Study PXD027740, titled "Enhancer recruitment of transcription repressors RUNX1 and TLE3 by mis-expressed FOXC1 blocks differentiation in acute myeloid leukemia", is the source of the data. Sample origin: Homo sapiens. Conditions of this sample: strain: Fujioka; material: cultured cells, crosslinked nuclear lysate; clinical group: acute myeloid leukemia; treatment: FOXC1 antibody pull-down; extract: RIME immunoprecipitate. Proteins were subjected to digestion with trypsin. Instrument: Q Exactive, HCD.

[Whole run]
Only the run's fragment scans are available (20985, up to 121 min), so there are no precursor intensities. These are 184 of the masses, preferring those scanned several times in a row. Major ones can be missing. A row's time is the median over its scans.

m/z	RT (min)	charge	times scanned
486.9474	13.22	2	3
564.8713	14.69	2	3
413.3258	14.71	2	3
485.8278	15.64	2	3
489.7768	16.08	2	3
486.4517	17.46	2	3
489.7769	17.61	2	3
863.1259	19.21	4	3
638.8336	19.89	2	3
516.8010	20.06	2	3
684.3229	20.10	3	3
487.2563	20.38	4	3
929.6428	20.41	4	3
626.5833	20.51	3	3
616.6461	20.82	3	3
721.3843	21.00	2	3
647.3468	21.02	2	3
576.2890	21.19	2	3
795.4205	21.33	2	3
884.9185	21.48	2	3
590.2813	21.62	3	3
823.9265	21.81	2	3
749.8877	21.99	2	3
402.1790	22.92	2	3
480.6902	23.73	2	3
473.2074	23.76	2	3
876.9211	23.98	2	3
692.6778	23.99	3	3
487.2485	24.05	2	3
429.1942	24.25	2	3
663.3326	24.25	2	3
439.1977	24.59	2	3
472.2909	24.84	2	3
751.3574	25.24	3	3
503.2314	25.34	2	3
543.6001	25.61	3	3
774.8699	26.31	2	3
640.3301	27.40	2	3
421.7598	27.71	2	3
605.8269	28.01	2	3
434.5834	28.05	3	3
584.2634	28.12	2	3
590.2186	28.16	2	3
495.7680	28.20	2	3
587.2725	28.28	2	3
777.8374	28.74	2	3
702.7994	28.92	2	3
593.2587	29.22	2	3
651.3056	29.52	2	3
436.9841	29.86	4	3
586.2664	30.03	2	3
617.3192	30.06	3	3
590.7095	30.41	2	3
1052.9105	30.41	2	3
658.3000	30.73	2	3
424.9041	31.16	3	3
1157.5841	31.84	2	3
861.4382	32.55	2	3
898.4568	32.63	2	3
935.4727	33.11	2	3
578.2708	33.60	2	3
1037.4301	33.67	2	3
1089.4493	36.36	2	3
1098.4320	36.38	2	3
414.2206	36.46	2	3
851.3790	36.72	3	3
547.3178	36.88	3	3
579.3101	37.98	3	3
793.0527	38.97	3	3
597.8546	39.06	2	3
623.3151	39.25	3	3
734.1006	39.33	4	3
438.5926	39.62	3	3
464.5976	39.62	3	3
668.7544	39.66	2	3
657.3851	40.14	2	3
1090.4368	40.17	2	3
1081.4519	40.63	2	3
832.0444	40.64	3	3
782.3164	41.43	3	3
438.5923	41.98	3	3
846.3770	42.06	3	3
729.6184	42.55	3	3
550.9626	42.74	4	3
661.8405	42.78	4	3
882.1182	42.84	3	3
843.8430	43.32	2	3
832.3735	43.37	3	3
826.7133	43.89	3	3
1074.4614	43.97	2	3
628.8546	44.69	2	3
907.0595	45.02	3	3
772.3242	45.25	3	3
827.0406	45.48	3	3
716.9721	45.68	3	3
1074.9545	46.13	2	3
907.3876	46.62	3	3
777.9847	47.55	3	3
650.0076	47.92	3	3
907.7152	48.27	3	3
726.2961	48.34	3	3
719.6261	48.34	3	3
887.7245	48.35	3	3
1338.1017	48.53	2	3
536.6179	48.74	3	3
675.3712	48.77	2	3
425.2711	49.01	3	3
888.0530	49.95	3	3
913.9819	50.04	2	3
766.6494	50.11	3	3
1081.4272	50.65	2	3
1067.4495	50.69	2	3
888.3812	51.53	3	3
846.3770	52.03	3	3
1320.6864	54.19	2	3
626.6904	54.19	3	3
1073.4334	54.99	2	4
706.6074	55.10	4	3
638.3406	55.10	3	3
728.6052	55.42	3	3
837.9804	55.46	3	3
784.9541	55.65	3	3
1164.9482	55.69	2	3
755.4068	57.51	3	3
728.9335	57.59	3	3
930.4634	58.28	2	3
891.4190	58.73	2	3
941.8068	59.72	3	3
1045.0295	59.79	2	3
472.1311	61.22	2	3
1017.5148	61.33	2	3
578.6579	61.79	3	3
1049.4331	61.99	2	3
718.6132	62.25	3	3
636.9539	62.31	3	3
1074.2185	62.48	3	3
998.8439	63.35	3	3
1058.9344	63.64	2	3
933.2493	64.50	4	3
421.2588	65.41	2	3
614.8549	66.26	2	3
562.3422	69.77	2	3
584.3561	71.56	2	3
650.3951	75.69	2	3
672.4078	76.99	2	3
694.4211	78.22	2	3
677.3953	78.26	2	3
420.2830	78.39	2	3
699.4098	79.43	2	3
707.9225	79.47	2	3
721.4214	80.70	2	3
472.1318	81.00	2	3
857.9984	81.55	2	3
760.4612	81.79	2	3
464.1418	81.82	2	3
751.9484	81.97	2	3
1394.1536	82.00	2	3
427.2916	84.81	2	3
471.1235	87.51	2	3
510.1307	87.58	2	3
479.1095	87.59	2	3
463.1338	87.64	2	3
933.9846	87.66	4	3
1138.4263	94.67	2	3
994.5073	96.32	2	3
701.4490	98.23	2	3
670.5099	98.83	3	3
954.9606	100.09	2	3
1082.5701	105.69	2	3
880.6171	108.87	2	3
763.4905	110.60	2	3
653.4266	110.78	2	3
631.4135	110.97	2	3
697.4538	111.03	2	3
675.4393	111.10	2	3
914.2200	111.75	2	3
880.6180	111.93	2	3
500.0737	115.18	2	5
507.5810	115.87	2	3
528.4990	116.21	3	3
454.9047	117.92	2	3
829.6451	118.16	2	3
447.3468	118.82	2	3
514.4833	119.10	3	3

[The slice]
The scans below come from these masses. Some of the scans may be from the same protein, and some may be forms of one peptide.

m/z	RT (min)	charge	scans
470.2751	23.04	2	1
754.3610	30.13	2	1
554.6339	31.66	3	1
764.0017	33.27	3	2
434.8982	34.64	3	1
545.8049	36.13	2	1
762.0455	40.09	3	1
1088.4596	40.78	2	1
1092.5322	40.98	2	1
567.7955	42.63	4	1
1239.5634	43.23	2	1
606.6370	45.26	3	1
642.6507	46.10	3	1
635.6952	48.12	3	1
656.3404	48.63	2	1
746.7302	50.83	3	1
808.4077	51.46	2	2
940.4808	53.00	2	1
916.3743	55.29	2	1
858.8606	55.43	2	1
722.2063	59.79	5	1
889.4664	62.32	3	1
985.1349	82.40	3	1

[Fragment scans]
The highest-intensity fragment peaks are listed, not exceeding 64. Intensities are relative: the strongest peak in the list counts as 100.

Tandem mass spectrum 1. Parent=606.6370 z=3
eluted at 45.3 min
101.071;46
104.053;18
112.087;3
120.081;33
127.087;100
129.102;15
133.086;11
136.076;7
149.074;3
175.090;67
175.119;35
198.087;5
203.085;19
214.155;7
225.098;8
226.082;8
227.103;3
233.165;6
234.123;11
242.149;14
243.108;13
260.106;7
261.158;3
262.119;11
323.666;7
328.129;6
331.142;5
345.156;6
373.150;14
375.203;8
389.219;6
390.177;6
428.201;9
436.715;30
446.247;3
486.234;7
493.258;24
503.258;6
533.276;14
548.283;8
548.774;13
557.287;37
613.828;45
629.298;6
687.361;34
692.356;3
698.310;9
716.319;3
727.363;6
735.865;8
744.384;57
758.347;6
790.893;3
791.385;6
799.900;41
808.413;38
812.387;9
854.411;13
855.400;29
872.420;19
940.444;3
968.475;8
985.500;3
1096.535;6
Potential peptides:
1) AMQNFLQLPEAERDR	99%
Marked peaks:
101.071;46 imm. Q
104.053;18 imm. M
112.087;3 imm. R-NH3
120.081;33 imm. F
127.087;100 ?
129.102;15 ?
133.086;11 ?
136.076;7 ?
149.074;3 ?
175.090;67 a2
175.119;35 y1
198.087;5 ?
203.085;19 b2
214.155;7 int LQ-CO
225.098;8 ?
226.082;8 ?
227.103;3 int PE
233.165;6 int FL-CO
234.123;11 int NF-CO
242.149;14 int LQ
243.108;13 int QN
260.106;7 int MQ
261.158;3 int FL
262.119;11 int NF
323.666;7 y5^2
328.129;6 ?
331.142;5 b3
345.156;6 ?
373.150;14 ?
375.203;8 int NFL
389.219;6 int FLQ
390.177;6 int QNF
428.201;9 y7-NH3^2
436.715;30 y7^2
446.247;3 y3
486.234;7 int EAER
493.258;24 y8^2
503.258;6 int QNFL
533.276;14 ?
548.283;8 y9-H2O^2
548.774;13 y9-NH3^2
557.287;37 y9^2
613.828;45 y10^2
629.298;6 y5-NH3
687.361;34 y11^2
692.356;3 ?
698.310;9 int PEAERD
716.319;3 ?
727.363;6 ?
735.865;8 y12-NH3^2
744.384;57 y12^2
758.347;6 y6-NH3
790.893;3 ?
791.385;6 ?
799.900;41 y13-NH3^2
808.413;38 y13^2
812.387;9 ?
854.411;13 y7-H2O
855.400;29 y7-NH3
872.420;19 y7
940.444;3 ?
968.475;8 y8-NH3
985.500;3 y8
1096.535;6 y9-NH3

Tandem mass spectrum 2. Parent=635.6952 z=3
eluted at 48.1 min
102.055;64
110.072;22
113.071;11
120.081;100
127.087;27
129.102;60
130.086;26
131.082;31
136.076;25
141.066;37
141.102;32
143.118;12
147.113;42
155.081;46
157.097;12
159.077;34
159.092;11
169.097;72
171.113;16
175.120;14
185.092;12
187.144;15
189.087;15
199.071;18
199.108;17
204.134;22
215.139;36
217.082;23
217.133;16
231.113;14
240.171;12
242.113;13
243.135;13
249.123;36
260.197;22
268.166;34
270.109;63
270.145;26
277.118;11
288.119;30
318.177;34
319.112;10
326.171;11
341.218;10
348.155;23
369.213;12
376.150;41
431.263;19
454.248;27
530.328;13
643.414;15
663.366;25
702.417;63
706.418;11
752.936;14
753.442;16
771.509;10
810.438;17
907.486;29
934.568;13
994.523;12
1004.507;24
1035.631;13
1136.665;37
Potential peptides:
1) ASELTPAVTTYKLVINGK	99%
Marked peaks:
102.055;64 imm. E
110.072;22 ?
113.071;11 ?
120.081;100 ?
127.087;27 ?
129.102;60 y1-H2O
130.086;26 y1-NH3
131.082;31 a2
136.076;25 imm. Y
141.066;37 b2-H2O
141.102;32 ?
143.118;12 ?
147.113;42 y1
155.081;46 ?
157.097;12 ?
159.077;34 b2
159.092;11 ?
169.097;72 ?
171.113;16 ?
175.120;14 ?
185.092;12 ?
187.144;15 ?
189.087;15 ?
199.071;18 ?
199.108;17 ?
204.134;22 y2
215.139;36 ?
217.082;23 ?
217.133;16 ?
231.113;14 ?
240.171;12 ?
242.113;13 ?
243.135;13 ?
249.123;36 ?
260.197;22 ?
268.166;34 int PAV
270.109;63 b3-H2O
270.145;26 int TPA
277.118;11 ?
288.119;30 b3
318.177;34 y3
319.112;10 ?
326.171;11 ?
341.218;10 ?
348.155;23 ?
369.213;12 int TPAV
376.150;41 ?
431.263;19 y4
454.248;27 ?
530.328;13 y5
643.414;15 y6
663.366;25 ?
702.417;63 y13^2
706.418;11 ?
752.936;14 y14^2
753.442;16 y14^2 iso1
771.509;10 y7
810.438;17 ?
907.486;29 ?
934.568;13 y8
994.523;12 ?
1004.507;24 ?
1035.631;13 y9
1136.665;37 y10

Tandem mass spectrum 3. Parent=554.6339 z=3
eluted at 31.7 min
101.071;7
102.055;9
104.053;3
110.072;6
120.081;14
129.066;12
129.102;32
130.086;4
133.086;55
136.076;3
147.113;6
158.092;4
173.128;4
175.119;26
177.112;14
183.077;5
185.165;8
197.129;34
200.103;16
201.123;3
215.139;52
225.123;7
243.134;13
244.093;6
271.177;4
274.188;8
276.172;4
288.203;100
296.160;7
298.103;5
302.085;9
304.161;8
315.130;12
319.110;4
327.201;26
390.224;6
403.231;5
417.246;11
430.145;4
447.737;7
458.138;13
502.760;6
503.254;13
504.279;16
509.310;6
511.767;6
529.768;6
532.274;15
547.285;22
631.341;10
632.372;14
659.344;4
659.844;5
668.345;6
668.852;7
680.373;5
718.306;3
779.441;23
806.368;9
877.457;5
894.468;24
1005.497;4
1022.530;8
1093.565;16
Potential peptides: none found

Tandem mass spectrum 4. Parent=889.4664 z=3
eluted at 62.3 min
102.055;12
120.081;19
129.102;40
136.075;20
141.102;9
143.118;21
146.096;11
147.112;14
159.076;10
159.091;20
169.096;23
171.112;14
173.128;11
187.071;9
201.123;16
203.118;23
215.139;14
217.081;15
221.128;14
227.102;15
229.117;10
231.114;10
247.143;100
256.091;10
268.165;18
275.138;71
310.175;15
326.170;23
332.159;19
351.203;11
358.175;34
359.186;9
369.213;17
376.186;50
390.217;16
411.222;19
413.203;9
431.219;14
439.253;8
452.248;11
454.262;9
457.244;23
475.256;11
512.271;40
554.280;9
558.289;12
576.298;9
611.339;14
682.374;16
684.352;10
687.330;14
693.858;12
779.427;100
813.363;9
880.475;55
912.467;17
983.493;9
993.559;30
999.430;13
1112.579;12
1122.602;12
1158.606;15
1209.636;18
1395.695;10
Potential peptides: unknown

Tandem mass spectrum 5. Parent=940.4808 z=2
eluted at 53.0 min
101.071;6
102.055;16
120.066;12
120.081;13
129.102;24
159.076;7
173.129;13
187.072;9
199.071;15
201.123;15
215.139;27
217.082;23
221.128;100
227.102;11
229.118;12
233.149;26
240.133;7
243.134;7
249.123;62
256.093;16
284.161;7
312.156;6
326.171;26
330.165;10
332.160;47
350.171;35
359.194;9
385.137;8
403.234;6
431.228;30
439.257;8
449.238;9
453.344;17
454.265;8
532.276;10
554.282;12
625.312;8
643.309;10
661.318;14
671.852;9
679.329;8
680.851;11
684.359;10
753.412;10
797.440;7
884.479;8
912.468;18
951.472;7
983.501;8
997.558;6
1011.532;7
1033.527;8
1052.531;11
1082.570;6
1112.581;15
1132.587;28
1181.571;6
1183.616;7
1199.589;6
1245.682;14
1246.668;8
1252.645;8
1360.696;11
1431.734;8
Potential peptides:
1) TFTVTEKPEVIDASELT	99%
Marked peaks:
101.071;6 ?
102.055;16 y1-H2O
120.066;12 y1
120.081;13 imm. F
129.102;24 ?
159.076;7 int AS
173.129;13 int TV-CO
187.072;9 int DA
199.071;15 int SE-H2O
201.123;15 int TV
215.139;27 y2-H2O
217.082;23 int SE
221.128;100 a2
227.102;11 int PE
229.118;12 int EV
233.149;26 y2
240.133;7 ?
243.134;7 int EL
249.123;62 b2
256.093;16 ?
284.161;7 ?
312.156;6 int VTE-H2O
326.171;26 int PEV
330.165;10 int VTE
332.160;47 b3-H2O
350.171;35 b3
359.194;9 int TEK
385.137;8 ?
403.234;6 ?
431.228;30 b4-H2O
439.257;8 int PEVI
449.238;9 b4
453.344;17 ?
454.265;8 int KPEV
532.276;10 b5-H2O
554.282;12 int PEVID
625.312;8 ?
643.309;10 ?
661.318;14 b6-H2O
671.852;9 b12-H2O^2
679.329;8 b6
680.851;11 b12^2
684.359;10 ?
753.412;10 ?
797.440;7 ?
884.479;8 ?
912.468;18 ?
951.472;7 ?
983.501;8 ?
997.558;6 ?
1011.532;7 ?
1033.527;8 b9
1052.531;11 ?
1082.570;6 ?
1112.581;15 ?
1132.587;28 b10
1181.571;6 ?
1183.616;7 y11-H2O
1199.589;6 ?
1245.682;14 b11
1246.668;8 ?
1252.645;8 ?
1360.696;11 b12
1431.734;8 b13

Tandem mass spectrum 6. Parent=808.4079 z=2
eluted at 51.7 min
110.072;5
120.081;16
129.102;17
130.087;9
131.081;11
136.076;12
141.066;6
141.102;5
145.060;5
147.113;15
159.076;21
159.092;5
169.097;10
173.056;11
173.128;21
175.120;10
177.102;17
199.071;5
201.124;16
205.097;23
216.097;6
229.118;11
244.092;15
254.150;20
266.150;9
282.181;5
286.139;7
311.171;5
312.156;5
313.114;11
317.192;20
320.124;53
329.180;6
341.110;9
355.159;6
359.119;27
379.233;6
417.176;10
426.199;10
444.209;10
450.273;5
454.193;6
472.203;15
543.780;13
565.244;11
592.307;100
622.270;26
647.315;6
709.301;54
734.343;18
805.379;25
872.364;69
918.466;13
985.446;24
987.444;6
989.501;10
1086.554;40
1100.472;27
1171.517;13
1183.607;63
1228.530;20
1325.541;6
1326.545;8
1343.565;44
Potential peptides:
1) GFDLPPALASGSADAAR	99%
Marked peaks:
110.072;5 ?
120.081;16 imm. F
129.102;17 ?
130.087;9 ?
131.081;11 ?
136.076;12 ?
141.066;6 ?
141.102;5 ?
145.060;5 ?
147.113;15 ?
159.076;21 ?
159.092;5 ?
169.097;10 ?
173.056;11 ?
173.128;21 ?
175.120;10 y1
177.102;17 a2
199.071;5 ?
201.124;16 ?
205.097;23 b2
216.097;6 int ASG
229.118;11 ?
244.092;15 ?
254.150;20 ?
266.150;9 int PPA
282.181;5 int PAL
286.139;7 ?
311.171;5 ?
312.156;5 ?
313.114;11 ?
317.192;20 y3
320.124;53 b3
329.180;6 int LASG
341.110;9 ?
355.159;6 ?
359.119;27 ?
379.233;6 int LPPA
417.176;10 ?
426.199;10 ?
444.209;10 ?
450.273;5 int PPALA
454.193;6 ?
472.203;15 ?
543.780;13 y12^2
565.244;11 ?
592.307;100 y13^2
622.270;26 ?
647.315;6 y7
709.301;54 ?
734.343;18 y8
805.379;25 y9
872.364;69 ?
918.466;13 y10
985.446;24 ?
987.444;6 ?
989.501;10 y11
1086.554;40 y12
1100.472;27 ?
1171.517;13 ?
1183.607;63 y13
1228.530;20 ?
1325.541;6 ?
1326.545;8 ?
1343.565;44 ?

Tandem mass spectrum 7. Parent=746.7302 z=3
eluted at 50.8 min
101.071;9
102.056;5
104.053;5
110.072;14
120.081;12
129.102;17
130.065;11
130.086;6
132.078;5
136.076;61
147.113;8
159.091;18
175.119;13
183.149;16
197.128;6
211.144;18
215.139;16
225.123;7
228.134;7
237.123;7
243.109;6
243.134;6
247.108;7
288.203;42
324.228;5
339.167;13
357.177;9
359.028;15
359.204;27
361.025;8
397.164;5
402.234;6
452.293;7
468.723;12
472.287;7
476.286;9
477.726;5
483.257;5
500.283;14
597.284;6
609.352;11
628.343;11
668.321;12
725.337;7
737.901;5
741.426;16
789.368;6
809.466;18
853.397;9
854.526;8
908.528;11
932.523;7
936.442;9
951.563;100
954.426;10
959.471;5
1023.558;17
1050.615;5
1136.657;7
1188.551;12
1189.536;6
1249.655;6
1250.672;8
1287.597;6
Potential peptides:
1) MQHSLAGQTYAVPLIQPDLR	99%
Marked peaks:
101.071;9 imm. Q
102.056;5 ?
104.053;5 imm. M
110.072;14 imm. H
120.081;12 ?
129.102;17 ?
130.065;11 ?
130.086;6 ?
132.078;5 ?
136.076;61 imm. Y
147.113;8 ?
159.091;18 ?
175.119;13 y1
183.149;16 int PL-CO
197.128;6 int VP
211.144;18 int PL
215.139;16 ?
225.123;7 ?
228.134;7 ?
237.123;7 ?
243.109;6 ?
243.134;6 ?
247.108;7 ?
288.203;42 y2
324.228;5 int PLI
339.167;13 ?
357.177;9 ?
359.028;15 ?
359.204;27 ?
361.025;8 ?
397.164;5 b3
402.234;6 ?
452.293;7 ?
468.723;12 b9-H2O^2
472.287;7 ?
476.286;9 y8^2
477.726;5 b9^2
483.257;5 y4-NH3
500.283;14 y4
597.284;6 b5
609.352;11 ?
628.343;11 y5
668.321;12 b6
725.337;7 b7
737.901;5 ?
741.426;16 y6
789.368;6 ?
809.466;18 ?
853.397;9 b8
854.526;8 ?
908.528;11 ?
932.523;7 ?
936.442;9 b9-H2O
951.563;100 y8
954.426;10 ?
959.471;5 ?
1023.558;17 ?
1050.615;5 y9
1136.657;7 ?
1188.551;12 b11
1189.536;6 ?
1249.655;6 ?
1250.672;8 ?
1287.597;6 b12

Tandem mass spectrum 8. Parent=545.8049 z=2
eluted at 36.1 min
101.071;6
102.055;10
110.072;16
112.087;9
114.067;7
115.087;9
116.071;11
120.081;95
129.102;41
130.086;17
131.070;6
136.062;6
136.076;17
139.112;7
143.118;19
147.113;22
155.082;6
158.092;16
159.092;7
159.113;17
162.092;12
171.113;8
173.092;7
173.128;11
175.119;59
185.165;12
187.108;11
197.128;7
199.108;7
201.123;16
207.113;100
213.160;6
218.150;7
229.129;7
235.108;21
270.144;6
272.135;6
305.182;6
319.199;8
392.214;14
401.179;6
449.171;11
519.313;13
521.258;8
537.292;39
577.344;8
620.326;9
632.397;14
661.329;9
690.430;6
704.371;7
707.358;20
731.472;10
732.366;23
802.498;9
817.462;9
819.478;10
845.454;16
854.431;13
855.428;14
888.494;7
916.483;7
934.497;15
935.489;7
Potential peptides:
1) RDELFALAR	99%
Marked peaks:
101.071;6 ?
102.055;10 imm. E
110.072;16 ?
112.087;9 imm. R-NH3
114.067;7 ?
115.087;9 ?
116.071;11 ?
120.081;95 imm. F
129.102;41 ?
130.086;17 ?
131.070;6 ?
136.062;6 ?
136.076;17 ?
139.112;7 ?
143.118;19 ?
147.113;22 ?
155.082;6 ?
158.092;16 y1-NH3
159.092;7 ?
159.113;17 ?
162.092;12 ?
171.113;8 ?
173.092;7 ?
173.128;11 ?
175.119;59 y1
185.165;12 ?
187.108;11 ?
197.128;7 ?
199.108;7 ?
201.123;16 ?
207.113;100 ?
213.160;6 ?
218.150;7 ?
229.129;7 y2-NH3
235.108;21 ?
270.144;6 ?
272.135;6 b2
305.182;6 ?
319.199;8 ?
392.214;14 ?
401.179;6 b3
449.171;11 ?
519.313;13 ?
521.258;8 ?
537.292;39 precursor-NH3^2
577.344;8 y5
620.326;9 ?
632.397;14 ?
661.329;9 b5
690.430;6 y6
704.371;7 a6
707.358;20 ?
731.472;10 ?
732.366;23 b6
802.498;9 ?
817.462;9 ?
819.478;10 y7
845.454;16 b7
854.431;13 ?
855.428;14 ?
888.494;7 a8
916.483;7 b8
934.497;15 y8
935.489;7 ?

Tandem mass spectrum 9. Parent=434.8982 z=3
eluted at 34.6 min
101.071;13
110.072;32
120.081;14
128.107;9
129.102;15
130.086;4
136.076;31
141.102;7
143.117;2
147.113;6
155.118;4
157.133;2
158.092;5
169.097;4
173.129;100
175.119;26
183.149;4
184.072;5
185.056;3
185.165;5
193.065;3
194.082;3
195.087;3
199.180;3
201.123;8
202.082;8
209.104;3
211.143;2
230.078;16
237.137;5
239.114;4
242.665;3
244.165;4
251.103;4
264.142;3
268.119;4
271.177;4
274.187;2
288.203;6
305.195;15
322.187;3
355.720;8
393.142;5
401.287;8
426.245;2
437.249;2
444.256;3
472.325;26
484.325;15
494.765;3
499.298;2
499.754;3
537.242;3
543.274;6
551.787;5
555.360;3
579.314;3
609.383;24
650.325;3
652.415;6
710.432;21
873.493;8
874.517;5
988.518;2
Potential peptides:
1) TVNDYTHALLR	99%
Marked peaks:
101.071;13 ?
110.072;32 imm. H
120.081;14 ?
128.107;9 ?
129.102;15 ?
130.086;4 ?
136.076;31 imm. Y
141.102;7 ?
143.117;2 ?
147.113;6 ?
155.118;4 ?
157.133;2 ?
158.092;5 y1-NH3
169.097;4 ?
173.129;100 a2
175.119;26 y1
183.149;4 ?
184.072;5 ?
185.056;3 ?
185.165;5 ?
193.065;3 ?
194.082;3 ?
195.087;3 ?
199.180;3 ?
201.123;8 b2
202.082;8 int ND-CO
209.104;3 int HA
211.143;2 ?
230.078;16 int ND
237.137;5 ?
239.114;4 int TH
242.665;3 ?
244.165;4 ?
251.103;4 ?
264.142;3 ?
268.119;4 ?
271.177;4 y2-NH3
274.187;2 ?
288.203;6 y2
305.195;15 y5^2
322.187;3 int HAL
355.720;8 y6^2
393.142;5 int NDY
401.287;8 y3
426.245;2 ?
437.249;2 y7^2
444.256;3 ?
472.325;26 y4
484.325;15 ?
494.765;3 y8^2
499.298;2 ?
499.754;3 ?
537.242;3 ?
543.274;6 y9-NH3^2
551.787;5 y9^2
555.360;3 ?
579.314;3 ?
609.383;24 y5
650.325;3 ?
652.415;6 ?
710.432;21 y6
873.493;8 y7
874.517;5 ?
988.518;2 y8

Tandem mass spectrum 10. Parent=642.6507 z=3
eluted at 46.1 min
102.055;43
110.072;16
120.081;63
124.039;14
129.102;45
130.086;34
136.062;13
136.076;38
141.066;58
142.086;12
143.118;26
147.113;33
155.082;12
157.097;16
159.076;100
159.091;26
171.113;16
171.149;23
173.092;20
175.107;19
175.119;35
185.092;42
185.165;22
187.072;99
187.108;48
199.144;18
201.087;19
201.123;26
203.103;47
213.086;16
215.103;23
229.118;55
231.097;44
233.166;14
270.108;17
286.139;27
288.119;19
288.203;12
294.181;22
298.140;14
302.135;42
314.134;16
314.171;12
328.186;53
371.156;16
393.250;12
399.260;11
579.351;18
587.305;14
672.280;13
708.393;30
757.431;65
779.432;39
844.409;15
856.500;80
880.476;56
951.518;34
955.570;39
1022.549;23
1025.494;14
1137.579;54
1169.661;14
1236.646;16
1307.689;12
Potential peptides:
1) GETTTEAVDAATAEK[Carboxymethyl]VFK	75%
Marked peaks:
102.055;43 imm. E
110.072;16 ?
120.081;63 imm. F
124.039;14 ?
129.102;45 y1-H2O
130.086;34 y1-NH3
136.062;13 ?
136.076;38 ?
141.066;58 ?
142.086;12 ?
143.118;26 ?
147.113;33 y1
155.082;12 ?
157.097;16 ?
159.076;100 a2
159.091;26 ?
171.113;16 ?
171.149;23 ?
173.092;20 ?
175.107;19 ?
175.119;35 ?
185.092;42 ?
185.165;22 ?
187.072;99 b2
187.108;48 ?
199.144;18 ?
201.087;19 ?
201.123;26 ?
203.103;47 ?
213.086;16 ?
215.103;23 ?
229.118;55 ?
231.097;44 ?
233.166;14 ?
270.108;17 b3-H2O
286.139;27 int AVD
288.119;19 b3
288.203;12 ?
294.181;22 y2
298.140;14 ?
302.135;42 int TEA
314.134;16 ?
314.171;12 ?
328.186;53 ?
371.156;16 b4-H2O
393.250;12 y3
399.260;11 ?
579.351;18 y4
587.305;14 ?
672.280;13 b7-H2O
708.393;30 y5
757.431;65 ?
779.432;39 y6
844.409;15 ?
856.500;80 ?
880.476;56 y7
951.518;34 y8
955.570;39 ?
1022.549;23 y9
1025.494;14 ?
1137.579;54 y10
1169.661;14 ?
1236.646;16 y11
1307.689;12 y12

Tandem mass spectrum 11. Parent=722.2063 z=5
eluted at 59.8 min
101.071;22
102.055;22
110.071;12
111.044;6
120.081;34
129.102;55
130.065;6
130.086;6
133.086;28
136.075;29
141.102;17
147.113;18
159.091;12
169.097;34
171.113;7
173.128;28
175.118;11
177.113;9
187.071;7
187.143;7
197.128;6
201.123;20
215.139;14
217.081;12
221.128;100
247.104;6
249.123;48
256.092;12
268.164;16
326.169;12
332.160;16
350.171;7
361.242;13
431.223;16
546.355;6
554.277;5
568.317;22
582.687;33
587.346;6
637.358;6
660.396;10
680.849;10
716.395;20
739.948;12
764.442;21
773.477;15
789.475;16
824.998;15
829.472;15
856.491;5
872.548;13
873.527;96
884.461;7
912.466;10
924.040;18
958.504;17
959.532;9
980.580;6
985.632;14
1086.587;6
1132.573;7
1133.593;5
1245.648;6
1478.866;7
Against scan 5, this peptide measures about 1727.05 Da heavier. The peaks in common include scan 5's b2, b3, b10 and b12^2.
Potential peptides:
1) TFTVTEKPEVIDASELTPAVTTYKLVINGKTLK	99%
Marked peaks:
101.071;22 ?
102.055;22 imm. E
110.071;12 ?
111.044;6 ?
120.081;34 imm. F
129.102;55 y1-H2O
130.065;6 ?
130.086;6 y1-NH3
133.086;28 ?
136.075;29 imm. Y
141.102;17 int PA-CO
147.113;18 y1
159.091;12 ?
169.097;34 int PA
171.113;7 int AV
173.128;28 int TV-CO
175.118;11 ?
177.113;9 ?
187.071;7 int DA
187.143;7 int LT-CO
197.128;6 int LT-H2O
201.123;20 int TV
215.139;14 int LT
217.081;12 int SE
221.128;100 a2
247.104;6 ?
249.123;48 b2
256.092;12 ?
268.164;16 int PAV
326.169;12 int PEV
332.160;16 b3-H2O
350.171;7 b3
361.242;13 y3
431.223;16 b4-H2O
546.355;6 y5
554.277;5 int PEVID
568.317;22 ?
582.687;33 y16^3
587.346;6 ?
637.358;6 ?
660.396;10 y6
680.849;10 b12^2
716.395;20 ?
739.948;12 y13^2
764.442;21 ?
773.477;15 y7
789.475;16 y14^2
824.998;15 y15^2
829.472;15 ?
856.491;5 ?
872.548;13 y8
873.527;96 y16^2
884.461;7 ?
912.466;10 b25^3
924.040;18 y17^2
958.504;17 ?
959.532;9 ?
980.580;6 y18^2
985.632;14 y9
1086.587;6 y30^3
1132.573;7 b10
1133.593;5 ?
1245.648;6 b11
1478.866;7 y13

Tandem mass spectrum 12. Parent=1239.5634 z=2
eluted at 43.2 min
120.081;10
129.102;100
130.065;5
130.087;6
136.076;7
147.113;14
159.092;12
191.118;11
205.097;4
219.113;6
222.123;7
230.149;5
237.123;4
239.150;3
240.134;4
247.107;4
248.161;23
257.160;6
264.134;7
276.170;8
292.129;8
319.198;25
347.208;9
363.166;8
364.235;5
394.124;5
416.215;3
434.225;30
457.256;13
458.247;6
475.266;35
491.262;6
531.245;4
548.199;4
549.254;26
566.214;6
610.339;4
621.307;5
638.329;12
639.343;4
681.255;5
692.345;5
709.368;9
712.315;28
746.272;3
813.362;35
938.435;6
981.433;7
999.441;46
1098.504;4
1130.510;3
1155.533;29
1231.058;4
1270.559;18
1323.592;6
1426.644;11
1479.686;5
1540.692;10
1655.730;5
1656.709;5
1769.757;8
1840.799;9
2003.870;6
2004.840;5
Potential peptides:
1) AFKQYANDNGVDGVWTYDDATK	99%
Marked peaks:
120.081;10 imm. F
129.102;100 y1-H2O
130.065;5 ?
130.087;6 y1-NH3
136.076;7 imm. Y
147.113;14 y1
159.092;12 imm. W
191.118;11 a2
205.097;4 ?
219.113;6 b2
222.123;7 ?
230.149;5 y2-H2O
237.123;4 ?
239.150;3 ?
240.134;4 ?
247.107;4 ?
248.161;23 y2
257.160;6 int KQ
264.134;7 int QY-CO
276.170;8 int FK
292.129;8 int QY
319.198;25 y3
347.208;9 b3
363.166;8 int QYA
364.235;5 ?
394.124;5 int YDD
416.215;3 y4-H2O
434.225;30 y4
457.256;13 b4-H2O
458.247;6 ?
475.266;35 b4
491.262;6 int KQYA
531.245;4 y5-H2O
548.199;4 ?
549.254;26 y5
566.214;6 ?
610.339;4 a5
621.307;5 b5-NH3
638.329;12 b5
639.343;4 ?
681.255;5 ?
692.345;5 b6-NH3
709.368;9 b6
712.315;28 y6
746.272;3 ?
813.362;35 y7
938.435;6 b8
981.433;7 y8-H2O
999.441;46 y8
1098.504;4 y9
1130.510;3 y20^2
1155.533;29 y10
1231.058;4 precursor-NH3^2
1270.559;18 y11
1323.592;6 b12
1426.644;11 y13
1479.686;5 b14
1540.692;10 y14
1655.730;5 y15
1656.709;5 ?
1769.757;8 y16
1840.799;9 y17
2003.870;6 y18
2004.840;5 ?

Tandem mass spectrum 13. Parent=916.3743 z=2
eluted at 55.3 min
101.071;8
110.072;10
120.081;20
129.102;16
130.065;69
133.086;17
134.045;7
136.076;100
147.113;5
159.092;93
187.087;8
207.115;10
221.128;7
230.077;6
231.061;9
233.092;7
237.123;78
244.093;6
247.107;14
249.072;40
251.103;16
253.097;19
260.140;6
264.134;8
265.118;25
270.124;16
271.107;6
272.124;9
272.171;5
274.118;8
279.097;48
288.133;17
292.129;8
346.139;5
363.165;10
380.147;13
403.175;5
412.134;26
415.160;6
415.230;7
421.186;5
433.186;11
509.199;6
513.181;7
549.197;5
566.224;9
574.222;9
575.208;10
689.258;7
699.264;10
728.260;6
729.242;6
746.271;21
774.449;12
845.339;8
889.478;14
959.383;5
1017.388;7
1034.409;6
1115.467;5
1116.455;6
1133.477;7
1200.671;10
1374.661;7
Potential peptides:
1) QYANDNGVDGVWTYDD	99%
Marked peaks:
101.071;8 a1
110.072;10 ?
120.081;20 ?
129.102;16 ?
130.065;69 ?
133.086;17 ?
134.045;7 y1
136.076;100 imm. Y
147.113;5 ?
159.092;93 imm. W
187.087;8 ?
207.115;10 ?
221.128;7 ?
230.077;6 int ND
231.061;9 y2-H2O
233.092;7 ?
237.123;78 int TY-CO
244.093;6 ?
247.107;14 int TY-H2O
249.072;40 y2
251.103;16 int YD-CO
253.097;19 ?
260.140;6 int WT-CO
264.134;8 a2
265.118;25 int TY
270.124;16 int WT-H2O
271.107;6 ?
272.124;9 int GVD
272.171;5 ?
274.118;8 b2-H2O
279.097;48 int YD
288.133;17 int WT
292.129;8 b2
346.139;5 b3-NH3
363.165;10 b3
380.147;13 int TYD
403.175;5 ?
412.134;26 y3
415.160;6 int ANDN
415.230;7 ?
421.186;5 ?
433.186;11 ?
509.199;6 ?
513.181;7 y4
549.197;5 ?
566.224;9 int WTYD
574.222;9 b5-H2O
575.208;10 b5-NH3
689.258;7 b6-NH3
699.264;10 y5
728.260;6 ?
729.242;6 ?
746.271;21 b7-NH3
774.449;12 ?
845.339;8 b8-NH3
889.478;14 ?
959.383;5 b9-H2O
1017.388;7 b10-NH3
1034.409;6 b10
1115.467;5 b11-H2O
1116.455;6 b11-NH3
1133.477;7 b11
1200.671;10 ?
1374.661;7 ?

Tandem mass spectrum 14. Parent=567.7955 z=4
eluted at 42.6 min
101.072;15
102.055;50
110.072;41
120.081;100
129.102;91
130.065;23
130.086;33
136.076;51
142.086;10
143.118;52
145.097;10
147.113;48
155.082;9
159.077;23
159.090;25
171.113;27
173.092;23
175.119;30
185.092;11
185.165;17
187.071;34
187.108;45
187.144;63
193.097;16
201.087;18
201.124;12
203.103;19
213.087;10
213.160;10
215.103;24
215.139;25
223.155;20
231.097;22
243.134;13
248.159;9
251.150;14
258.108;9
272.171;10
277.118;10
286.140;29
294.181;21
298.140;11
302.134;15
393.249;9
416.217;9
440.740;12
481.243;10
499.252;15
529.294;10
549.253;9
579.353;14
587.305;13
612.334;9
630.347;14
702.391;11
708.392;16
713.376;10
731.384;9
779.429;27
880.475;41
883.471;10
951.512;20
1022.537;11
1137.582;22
Potential peptides:
1) TLKGETTTEAVDAATAEK[Carboxymethyl]VFK	75%
Marked peaks:
101.072;15 ?
102.055;50 imm. E
110.072;41 ?
120.081;100 imm. F
129.102;91 y1-H2O
130.065;23 ?
130.086;33 y1-NH3
136.076;51 ?
142.086;10 ?
143.118;52 ?
145.097;10 ?
147.113;48 y1
155.082;9 ?
159.077;23 ?
159.090;25 ?
171.113;27 ?
173.092;23 ?
175.119;30 ?
185.092;11 ?
185.165;17 ?
187.071;34 ?
187.108;45 ?
187.144;63 a2
193.097;16 ?
201.087;18 ?
201.124;12 ?
203.103;19 ?
213.087;10 ?
213.160;10 ?
215.103;24 ?
215.139;25 b2
223.155;20 ?
231.097;22 ?
243.134;13 ?
248.159;9 ?
251.150;14 ?
258.108;9 int DAA
272.171;10 ?
277.118;10 ?
286.140;29 int AVD
294.181;21 y2
298.140;11 ?
302.134;15 int TEA
393.249;9 y3
416.217;9 ?
440.740;12 y7^2
481.243;10 b9^2
499.252;15 ?
529.294;10 b5
549.253;9 ?
579.353;14 y4
587.305;13 ?
612.334;9 b6-H2O
630.347;14 b6
702.391;11 ?
708.392;16 y5
713.376;10 b7-H2O
731.384;9 b7
779.429;27 y6
880.475;41 y7
883.471;10 ?
951.512;20 y8
1022.537;11 y9
1137.582;22 y10

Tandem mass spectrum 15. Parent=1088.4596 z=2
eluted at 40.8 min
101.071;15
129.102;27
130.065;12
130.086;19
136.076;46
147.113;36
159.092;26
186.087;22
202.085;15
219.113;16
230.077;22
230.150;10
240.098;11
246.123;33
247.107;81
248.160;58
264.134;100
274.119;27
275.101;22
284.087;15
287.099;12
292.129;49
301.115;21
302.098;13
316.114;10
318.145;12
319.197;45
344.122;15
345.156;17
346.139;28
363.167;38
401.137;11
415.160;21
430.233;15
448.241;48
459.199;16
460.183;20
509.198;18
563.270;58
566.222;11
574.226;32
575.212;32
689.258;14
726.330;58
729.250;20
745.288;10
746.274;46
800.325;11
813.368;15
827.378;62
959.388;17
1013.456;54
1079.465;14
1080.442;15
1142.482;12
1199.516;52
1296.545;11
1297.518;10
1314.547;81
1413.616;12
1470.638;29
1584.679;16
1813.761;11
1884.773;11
Potential peptides: unknown

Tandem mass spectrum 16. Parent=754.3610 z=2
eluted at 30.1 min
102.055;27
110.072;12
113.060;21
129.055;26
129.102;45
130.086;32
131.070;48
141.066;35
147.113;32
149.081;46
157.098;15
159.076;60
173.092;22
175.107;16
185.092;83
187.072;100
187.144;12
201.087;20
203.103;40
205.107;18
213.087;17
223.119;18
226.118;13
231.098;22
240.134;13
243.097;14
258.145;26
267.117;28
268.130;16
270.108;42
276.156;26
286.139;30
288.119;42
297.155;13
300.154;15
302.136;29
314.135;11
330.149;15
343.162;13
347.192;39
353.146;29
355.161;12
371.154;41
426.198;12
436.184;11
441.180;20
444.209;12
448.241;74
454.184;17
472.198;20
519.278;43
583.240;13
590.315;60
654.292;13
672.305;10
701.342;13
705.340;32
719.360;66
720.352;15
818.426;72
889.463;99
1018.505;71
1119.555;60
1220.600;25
Potential peptides: no reliable match

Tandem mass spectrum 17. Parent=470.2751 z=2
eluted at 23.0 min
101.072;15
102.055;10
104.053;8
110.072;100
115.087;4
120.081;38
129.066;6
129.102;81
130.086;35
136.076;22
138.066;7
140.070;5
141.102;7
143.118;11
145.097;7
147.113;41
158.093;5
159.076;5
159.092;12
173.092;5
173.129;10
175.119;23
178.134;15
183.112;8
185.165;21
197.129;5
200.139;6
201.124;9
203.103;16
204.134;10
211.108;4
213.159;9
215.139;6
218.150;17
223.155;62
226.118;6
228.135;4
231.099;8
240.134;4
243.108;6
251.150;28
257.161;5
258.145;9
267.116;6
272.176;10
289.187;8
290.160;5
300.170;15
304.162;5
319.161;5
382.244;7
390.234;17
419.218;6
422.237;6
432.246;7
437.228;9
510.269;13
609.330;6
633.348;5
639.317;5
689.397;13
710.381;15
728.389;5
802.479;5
Potential peptides:
1) HIWITAAK	99%
Marked peaks:
101.072;15 ?
102.055;10 ?
104.053;8 ?
110.072;100 imm. H
115.087;4 ?
120.081;38 ?
129.066;6 ?
129.102;81 y1-H2O
130.086;35 y1-NH3
136.076;22 ?
138.066;7 ?
140.070;5 ?
141.102;7 ?
143.118;11 ?
145.097;7 int TA-CO
147.113;41 y1
158.093;5 ?
159.076;5 ?
159.092;12 imm. W
173.092;5 int TA
173.129;10 ?
175.119;23 ?
178.134;15 ?
183.112;8 ?
185.165;21 ?
197.129;5 int IT-H2O
200.139;6 y2-H2O
201.124;9 y2-NH3
203.103;16 ?
204.134;10 ?
211.108;4 ?
213.159;9 ?
215.139;6 int IT
218.150;17 y2
223.155;62 a2
226.118;6 ?
228.135;4 ?
231.099;8 ?
240.134;4 ?
243.108;6 ?
251.150;28 b2
257.161;5 ?
258.145;9 ?
267.116;6 ?
272.176;10 int IW-CO
289.187;8 y3
290.160;5 ?
300.170;15 int IW
304.162;5 ?
319.161;5 ?
382.244;7 ?
390.234;17 y4
419.218;6 b3-H2O
422.237;6 ?
432.246;7 ?
437.228;9 b3
510.269;13 ?
609.330;6 ?
633.348;5 b5-H2O
639.317;5 ?
689.397;13 y6
710.381;15 ?
728.389;5 ?
802.479;5 y7

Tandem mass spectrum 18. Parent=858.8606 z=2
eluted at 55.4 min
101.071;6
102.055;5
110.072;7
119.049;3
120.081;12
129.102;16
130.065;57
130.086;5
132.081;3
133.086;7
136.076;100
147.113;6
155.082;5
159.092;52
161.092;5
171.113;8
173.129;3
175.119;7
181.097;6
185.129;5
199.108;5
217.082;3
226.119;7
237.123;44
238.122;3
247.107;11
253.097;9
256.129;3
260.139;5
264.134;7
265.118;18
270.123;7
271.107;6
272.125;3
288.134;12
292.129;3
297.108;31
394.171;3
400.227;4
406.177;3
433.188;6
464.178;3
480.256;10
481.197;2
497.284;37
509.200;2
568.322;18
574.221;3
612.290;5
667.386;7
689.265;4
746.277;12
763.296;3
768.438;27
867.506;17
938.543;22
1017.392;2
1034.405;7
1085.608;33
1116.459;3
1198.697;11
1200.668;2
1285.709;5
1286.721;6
Against scan 13, this peptide measures about 115.03 Da lighter. Shared peaks include scan 13's b2 and b10. Shifted by that mass: scan 13's y3 to 297.108 (y2 here).
Potential peptides:
1) QYANDNGVDGVWTYD	50%
Marked peaks:
101.071;6 a1
102.055;5 ?
110.072;7 ?
119.049;3 ?
120.081;12 ?
129.102;16 ?
130.065;57 ?
130.086;5 ?
132.081;3 ?
133.086;7 ?
136.076;100 imm. Y
147.113;6 ?
155.082;5 ?
159.092;52 imm. W
161.092;5 ?
171.113;8 ?
173.129;3 ?
175.119;7 ?
181.097;6 ?
185.129;5 ?
199.108;5 ?
217.082;3 ?
226.119;7 ?
237.123;44 ?
238.122;3 ?
247.107;11 ?
253.097;9 ?
256.129;3 ?
260.139;5 ?
264.134;7 a2
265.118;18 ?
270.123;7 ?
271.107;6 ?
272.125;3 int GVD
288.134;12 ?
292.129;3 b2
297.108;31 y2
394.171;3 ?
400.227;4 ?
406.177;3 ?
433.188;6 ?
464.178;3 int YAND
480.256;10 ?
481.197;2 ?
497.284;37 ?
509.200;2 ?
568.322;18 ?
574.221;3 b5-H2O
612.290;5 ?
667.386;7 ?
689.265;4 b6-NH3
746.277;12 b7-NH3
763.296;3 b7
768.438;27 ?
867.506;17 ?
938.543;22 ?
1017.392;2 b10-NH3
1034.405;7 b10
1085.608;33 ?
1116.459;3 b11-NH3
1198.697;11 ?
1200.668;2 ?
1285.709;5 ?
1286.721;6 ?

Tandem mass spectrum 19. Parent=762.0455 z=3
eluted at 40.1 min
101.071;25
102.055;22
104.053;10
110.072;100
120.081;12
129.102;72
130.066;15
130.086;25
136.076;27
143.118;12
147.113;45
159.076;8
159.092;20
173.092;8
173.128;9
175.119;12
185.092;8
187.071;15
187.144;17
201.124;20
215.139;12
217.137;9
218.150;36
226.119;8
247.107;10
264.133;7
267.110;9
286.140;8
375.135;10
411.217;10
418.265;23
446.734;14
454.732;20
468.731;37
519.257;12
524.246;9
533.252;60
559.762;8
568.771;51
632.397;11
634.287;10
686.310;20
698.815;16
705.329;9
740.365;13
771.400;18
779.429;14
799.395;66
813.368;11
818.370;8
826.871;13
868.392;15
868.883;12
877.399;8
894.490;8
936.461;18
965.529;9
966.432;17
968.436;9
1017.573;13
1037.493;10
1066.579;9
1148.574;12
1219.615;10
Potential peptides:
1) EDDRVAIHEAMEQQTISIAK	99%
Marked peaks:
101.071;25 imm. Q
102.055;22 a1
104.053;10 imm. M
110.072;100 imm. H
120.081;12 ?
129.102;72 y1-H2O
130.066;15 ?
130.086;25 y1-NH3
136.076;27 ?
143.118;12 ?
147.113;45 y1
159.076;8 ?
159.092;20 ?
173.092;8 ?
173.128;9 ?
175.119;12 ?
185.092;8 ?
187.071;15 ?
187.144;17 int TI-CO
201.124;20 y2-NH3
215.139;12 int TI
217.137;9 ?
218.150;36 y2
226.119;8 ?
247.107;10 ?
264.133;7 ?
267.110;9 int HE
286.140;8 ?
375.135;10 ?
411.217;10 ?
418.265;23 y4
446.734;14 ?
454.732;20 ?
468.731;37 b8^2
519.257;12 ?
524.246;9 b9-H2O^2
533.252;60 b9^2
559.762;8 b10-H2O^2
568.771;51 b10^2
632.397;11 y6
634.287;10 b11^2
686.310;20 b6
698.815;16 b12^2
705.329;9 ?
740.365;13 ?
771.400;18 a7
779.429;14 ?
799.395;66 b7
813.368;11 ?
818.370;8 ?
826.871;13 b14^2
868.392;15 b15-H2O^2
868.883;12 b15-NH3^2
877.399;8 b15^2
894.490;8 ?
936.461;18 b8
965.529;9 ?
966.432;17 ?
968.436;9 ?
1017.573;13 ?
1037.493;10 ?
1066.579;9 ?
1148.574;12 ?
1219.615;10 ?

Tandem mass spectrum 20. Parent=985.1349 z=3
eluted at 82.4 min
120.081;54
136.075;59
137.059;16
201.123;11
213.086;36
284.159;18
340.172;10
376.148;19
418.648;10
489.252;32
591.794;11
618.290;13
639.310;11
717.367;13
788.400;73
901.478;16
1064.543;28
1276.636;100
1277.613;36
Potential peptides: not identified

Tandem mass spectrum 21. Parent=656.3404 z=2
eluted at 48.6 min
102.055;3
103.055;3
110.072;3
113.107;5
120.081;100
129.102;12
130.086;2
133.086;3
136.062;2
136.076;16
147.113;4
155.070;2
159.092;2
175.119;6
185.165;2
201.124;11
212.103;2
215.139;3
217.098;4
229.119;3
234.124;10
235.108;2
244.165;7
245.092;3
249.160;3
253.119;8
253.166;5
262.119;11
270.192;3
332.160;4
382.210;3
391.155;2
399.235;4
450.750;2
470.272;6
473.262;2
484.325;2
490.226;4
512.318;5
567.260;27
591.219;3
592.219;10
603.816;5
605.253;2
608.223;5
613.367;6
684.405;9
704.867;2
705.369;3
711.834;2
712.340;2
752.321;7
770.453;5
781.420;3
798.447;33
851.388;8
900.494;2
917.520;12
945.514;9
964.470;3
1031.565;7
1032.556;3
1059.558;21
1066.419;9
Potential peptides:
1) IRELTANFNFS	99%
Marked peaks:
102.055;3 imm. E
103.055;3 ?
110.072;3 ?
113.107;5 ?
120.081;100 imm. F
129.102;12 ?
130.086;2 ?
133.086;3 ?
136.062;2 ?
136.076;16 ?
147.113;4 ?
155.070;2 ?
159.092;2 ?
175.119;6 ?
185.165;2 ?
201.124;11 ?
212.103;2 ?
215.139;3 int LT
217.098;4 ?
229.119;3 ?
234.124;10 int NF-CO
235.108;2 y2-H2O
244.165;7 ?
245.092;3 ?
249.160;3 ?
253.119;8 y2
253.166;5 b2-NH3
262.119;11 int NF
270.192;3 b2
332.160;4 ?
382.210;3 b3-NH3
391.155;2 ?
399.235;4 b3
450.750;2 ?
470.272;6 ?
473.262;2 b8^2
484.325;2 a4
490.226;4 ?
512.318;5 b4
567.260;27 ?
591.219;3 ?
592.219;10 ?
603.816;5 b10^2
605.253;2 ?
608.223;5 ?
613.367;6 b5
684.405;9 b6
704.867;2 ?
705.369;3 ?
711.834;2 ?
712.340;2 ?
752.321;7 ?
770.453;5 a7
781.420;3 b7-NH3
798.447;33 b7
851.388;8 ?
900.494;2 ?
917.520;12 a8
945.514;9 b8
964.470;3 ?
1031.565;7 a9
1032.556;3 ?
1059.558;21 b9
1066.419;9 ?

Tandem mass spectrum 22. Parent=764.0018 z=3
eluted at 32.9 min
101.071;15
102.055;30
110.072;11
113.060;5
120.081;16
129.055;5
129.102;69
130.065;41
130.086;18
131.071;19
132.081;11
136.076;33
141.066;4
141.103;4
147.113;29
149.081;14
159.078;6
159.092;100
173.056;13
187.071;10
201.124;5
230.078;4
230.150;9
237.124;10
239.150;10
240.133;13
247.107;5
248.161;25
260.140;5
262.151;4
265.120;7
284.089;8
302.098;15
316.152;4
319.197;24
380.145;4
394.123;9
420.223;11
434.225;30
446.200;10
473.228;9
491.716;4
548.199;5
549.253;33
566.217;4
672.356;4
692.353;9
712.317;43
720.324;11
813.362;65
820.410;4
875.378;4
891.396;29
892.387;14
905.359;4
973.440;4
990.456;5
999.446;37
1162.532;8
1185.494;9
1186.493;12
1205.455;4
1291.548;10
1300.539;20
Potential peptides:
1) KQYANDNGVDGEWTYDDATK	99%
Marked peaks:
101.071;15 imm. Q
102.055;30 imm. E
110.072;11 ?
113.060;5 ?
120.081;16 ?
129.055;5 ?
129.102;69 y1-H2O
130.065;41 ?
130.086;18 y1-NH3
131.071;19 ?
132.081;11 ?
136.076;33 imm. Y
141.066;4 ?
141.103;4 ?
147.113;29 y1
149.081;14 ?
159.078;6 int GE-CO
159.092;100 imm. W
173.056;13 int DG
187.071;10 int GE
201.124;5 ?
230.078;4 int ND
230.150;9 y2-H2O
237.124;10 int TY-CO
239.150;10 b2-H2O
240.133;13 b2-NH3
247.107;5 int TY-H2O
248.161;25 y2
260.140;5 ?
262.151;4 ?
265.120;7 int TY
284.089;8 int DGE-H2O
302.098;15 int DGE
316.152;4 ?
319.197;24 y3
380.145;4 int TYD
394.123;9 int YDD
420.223;11 b3
434.225;30 y4
446.200;10 b8^2
473.228;9 ?
491.716;4 y8-NH3^2
548.199;5 ?
549.253;33 y5
566.217;4 ?
672.356;4 ?
692.353;9 ?
712.317;43 y6
720.324;11 b6
813.362;65 y7
820.410;4 ?
875.378;4 ?
891.396;29 b8
892.387;14 ?
905.359;4 ?
973.440;4 b9-NH3
990.456;5 b9
999.446;37 y8
1162.532;8 b11
1185.494;9 y10
1186.493;12 y10 iso1
1205.455;4 ?
1291.548;10 b12
1300.539;20 y11

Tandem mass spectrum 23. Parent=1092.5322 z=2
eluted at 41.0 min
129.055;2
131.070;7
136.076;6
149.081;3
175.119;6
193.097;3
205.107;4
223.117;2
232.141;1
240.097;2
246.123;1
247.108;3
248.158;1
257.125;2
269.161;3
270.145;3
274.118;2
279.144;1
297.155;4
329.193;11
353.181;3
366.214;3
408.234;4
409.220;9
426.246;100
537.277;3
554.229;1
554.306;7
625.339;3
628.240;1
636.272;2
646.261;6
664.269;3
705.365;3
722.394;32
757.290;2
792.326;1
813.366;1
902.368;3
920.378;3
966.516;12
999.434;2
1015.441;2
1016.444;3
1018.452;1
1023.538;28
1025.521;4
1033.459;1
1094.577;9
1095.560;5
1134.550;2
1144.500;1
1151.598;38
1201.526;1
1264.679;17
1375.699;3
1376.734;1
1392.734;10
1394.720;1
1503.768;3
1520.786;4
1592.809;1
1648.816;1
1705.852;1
Potential peptides:
1) GYGSGGGGAQQLGAGPFPAQPPGR	99%
Marked peaks:
129.055;2 ?
131.070;7 ?
136.076;6 imm. Y
149.081;3 ?
175.119;6 y1
193.097;3 a2
205.107;4 ?
223.117;2 ?
232.141;1 y2
240.097;2 ?
246.123;1 ?
247.108;3 ?
248.158;1 ?
257.125;2 int QQ
269.161;3 ?
270.145;3 ?
274.118;2 ?
279.144;1 ?
297.155;4 int PAQ
329.193;11 y3
353.181;3 ?
366.214;3 ?
408.234;4 y4-H2O
409.220;9 y4-NH3
426.246;100 y4
537.277;3 y5-NH3
554.229;1 ?
554.306;7 y5
625.339;3 y6
628.240;1 ?
636.272;2 a9
646.261;6 b9-H2O
664.269;3 b9
705.365;3 y7-NH3
722.394;32 y7
757.290;2 ?
792.326;1 b10
813.366;1 ?
902.368;3 b11-H2O
920.378;3 b11
966.516;12 y9
999.434;2 ?
1015.441;2 ?
1016.444;3 b12-NH3
1018.452;1 ?
1023.538;28 y10
1025.521;4 ?
1033.459;1 b12
1094.577;9 y11
1095.560;5 ?
1134.550;2 y12-NH3
1144.500;1 b14-NH3
1151.598;38 y12
1201.526;1 b15-NH3
1264.679;17 y13
1375.699;3 y14-NH3
1376.734;1 ?
1392.734;10 y14
1394.720;1 ?
1503.768;3 y15-NH3
1520.786;4 y15
1592.809;1 ?
1648.816;1 ?
1705.852;1 y18

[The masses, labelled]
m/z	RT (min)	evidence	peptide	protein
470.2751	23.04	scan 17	HIWITAAK	PRPF6
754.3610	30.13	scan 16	unlabelled	-
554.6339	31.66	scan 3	unlabelled	-
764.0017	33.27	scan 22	KQYANDNGVDGEWTYDDATK	spg of Streptococcus sp., a contaminant
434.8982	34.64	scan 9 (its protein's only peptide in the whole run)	TVNDYTHALLR	HHEX (rests on one peptide)
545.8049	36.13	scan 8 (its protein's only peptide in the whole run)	RDELFALAR	NAB1 (rests on one peptide)
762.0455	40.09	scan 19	EDDRVAIHEAMEQQTISIAK	MCM5
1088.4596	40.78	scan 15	unlabelled	-
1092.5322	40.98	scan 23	GYGSGGGGAQQLGAGPFPAQPPGR	HOXA10
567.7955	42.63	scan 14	TLKGETTTEAVDAATAEK[Carboxymethyl]VFK (uncertain)	spg of Streptococcus sp., a contaminant, if the peptide is right
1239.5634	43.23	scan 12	AFKQYANDNGVDGVWTYDDATK	spg of Streptococcus sp., a contaminant
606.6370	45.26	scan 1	AMQNFLQLPEAERDR	SATB1
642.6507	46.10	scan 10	GETTTEAVDAATAEK[Carboxymethyl]VFK (uncertain)	spg of Streptococcus sp., a contaminant, if the peptide is right
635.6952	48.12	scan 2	ASELTPAVTTYKLVINGK	spg of Streptococcus sp., a contaminant
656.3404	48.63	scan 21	IRELTANFNFS	HOXA10
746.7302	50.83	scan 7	MQHSLAGQTYAVPLIQPDLR	WASH2P (or a close relative)
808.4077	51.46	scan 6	GFDLPPALASGSADAAR	HOXA10
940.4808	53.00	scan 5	TFTVTEKPEVIDASELT	spg of Streptococcus sp., a contaminant
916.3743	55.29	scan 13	QYANDNGVDGVWTYDD	spg of Streptococcus sp., a contaminant
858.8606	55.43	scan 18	QYANDNGVDGVWTYD (uncertain)	spg of Streptococcus sp., a contaminant, if the peptide is right
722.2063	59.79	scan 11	TFTVTEKPEVIDASELTPAVTTYKLVINGKTLK	spg of Streptococcus sp., a contaminant
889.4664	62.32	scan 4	unlabelled	-
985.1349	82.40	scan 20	unlabelled	-

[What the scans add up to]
- Scans 2, 5, 11, 12, 13 and 22: 6 peptides of Immunoglobulin G-binding protein G (spg, P06654, Streptococcus sp.), a common contaminant. These scans cover residues 257-309 and 325-346 of its 448 residues. Scans 10, 14 and 18 may belong here too.
- Scans 6, 21 and 23: 3 peptides of Homeobox protein Hox-A10 (HOXA10, P31260). These scans cover residues 225-265 and 400-410 of its 410 residues.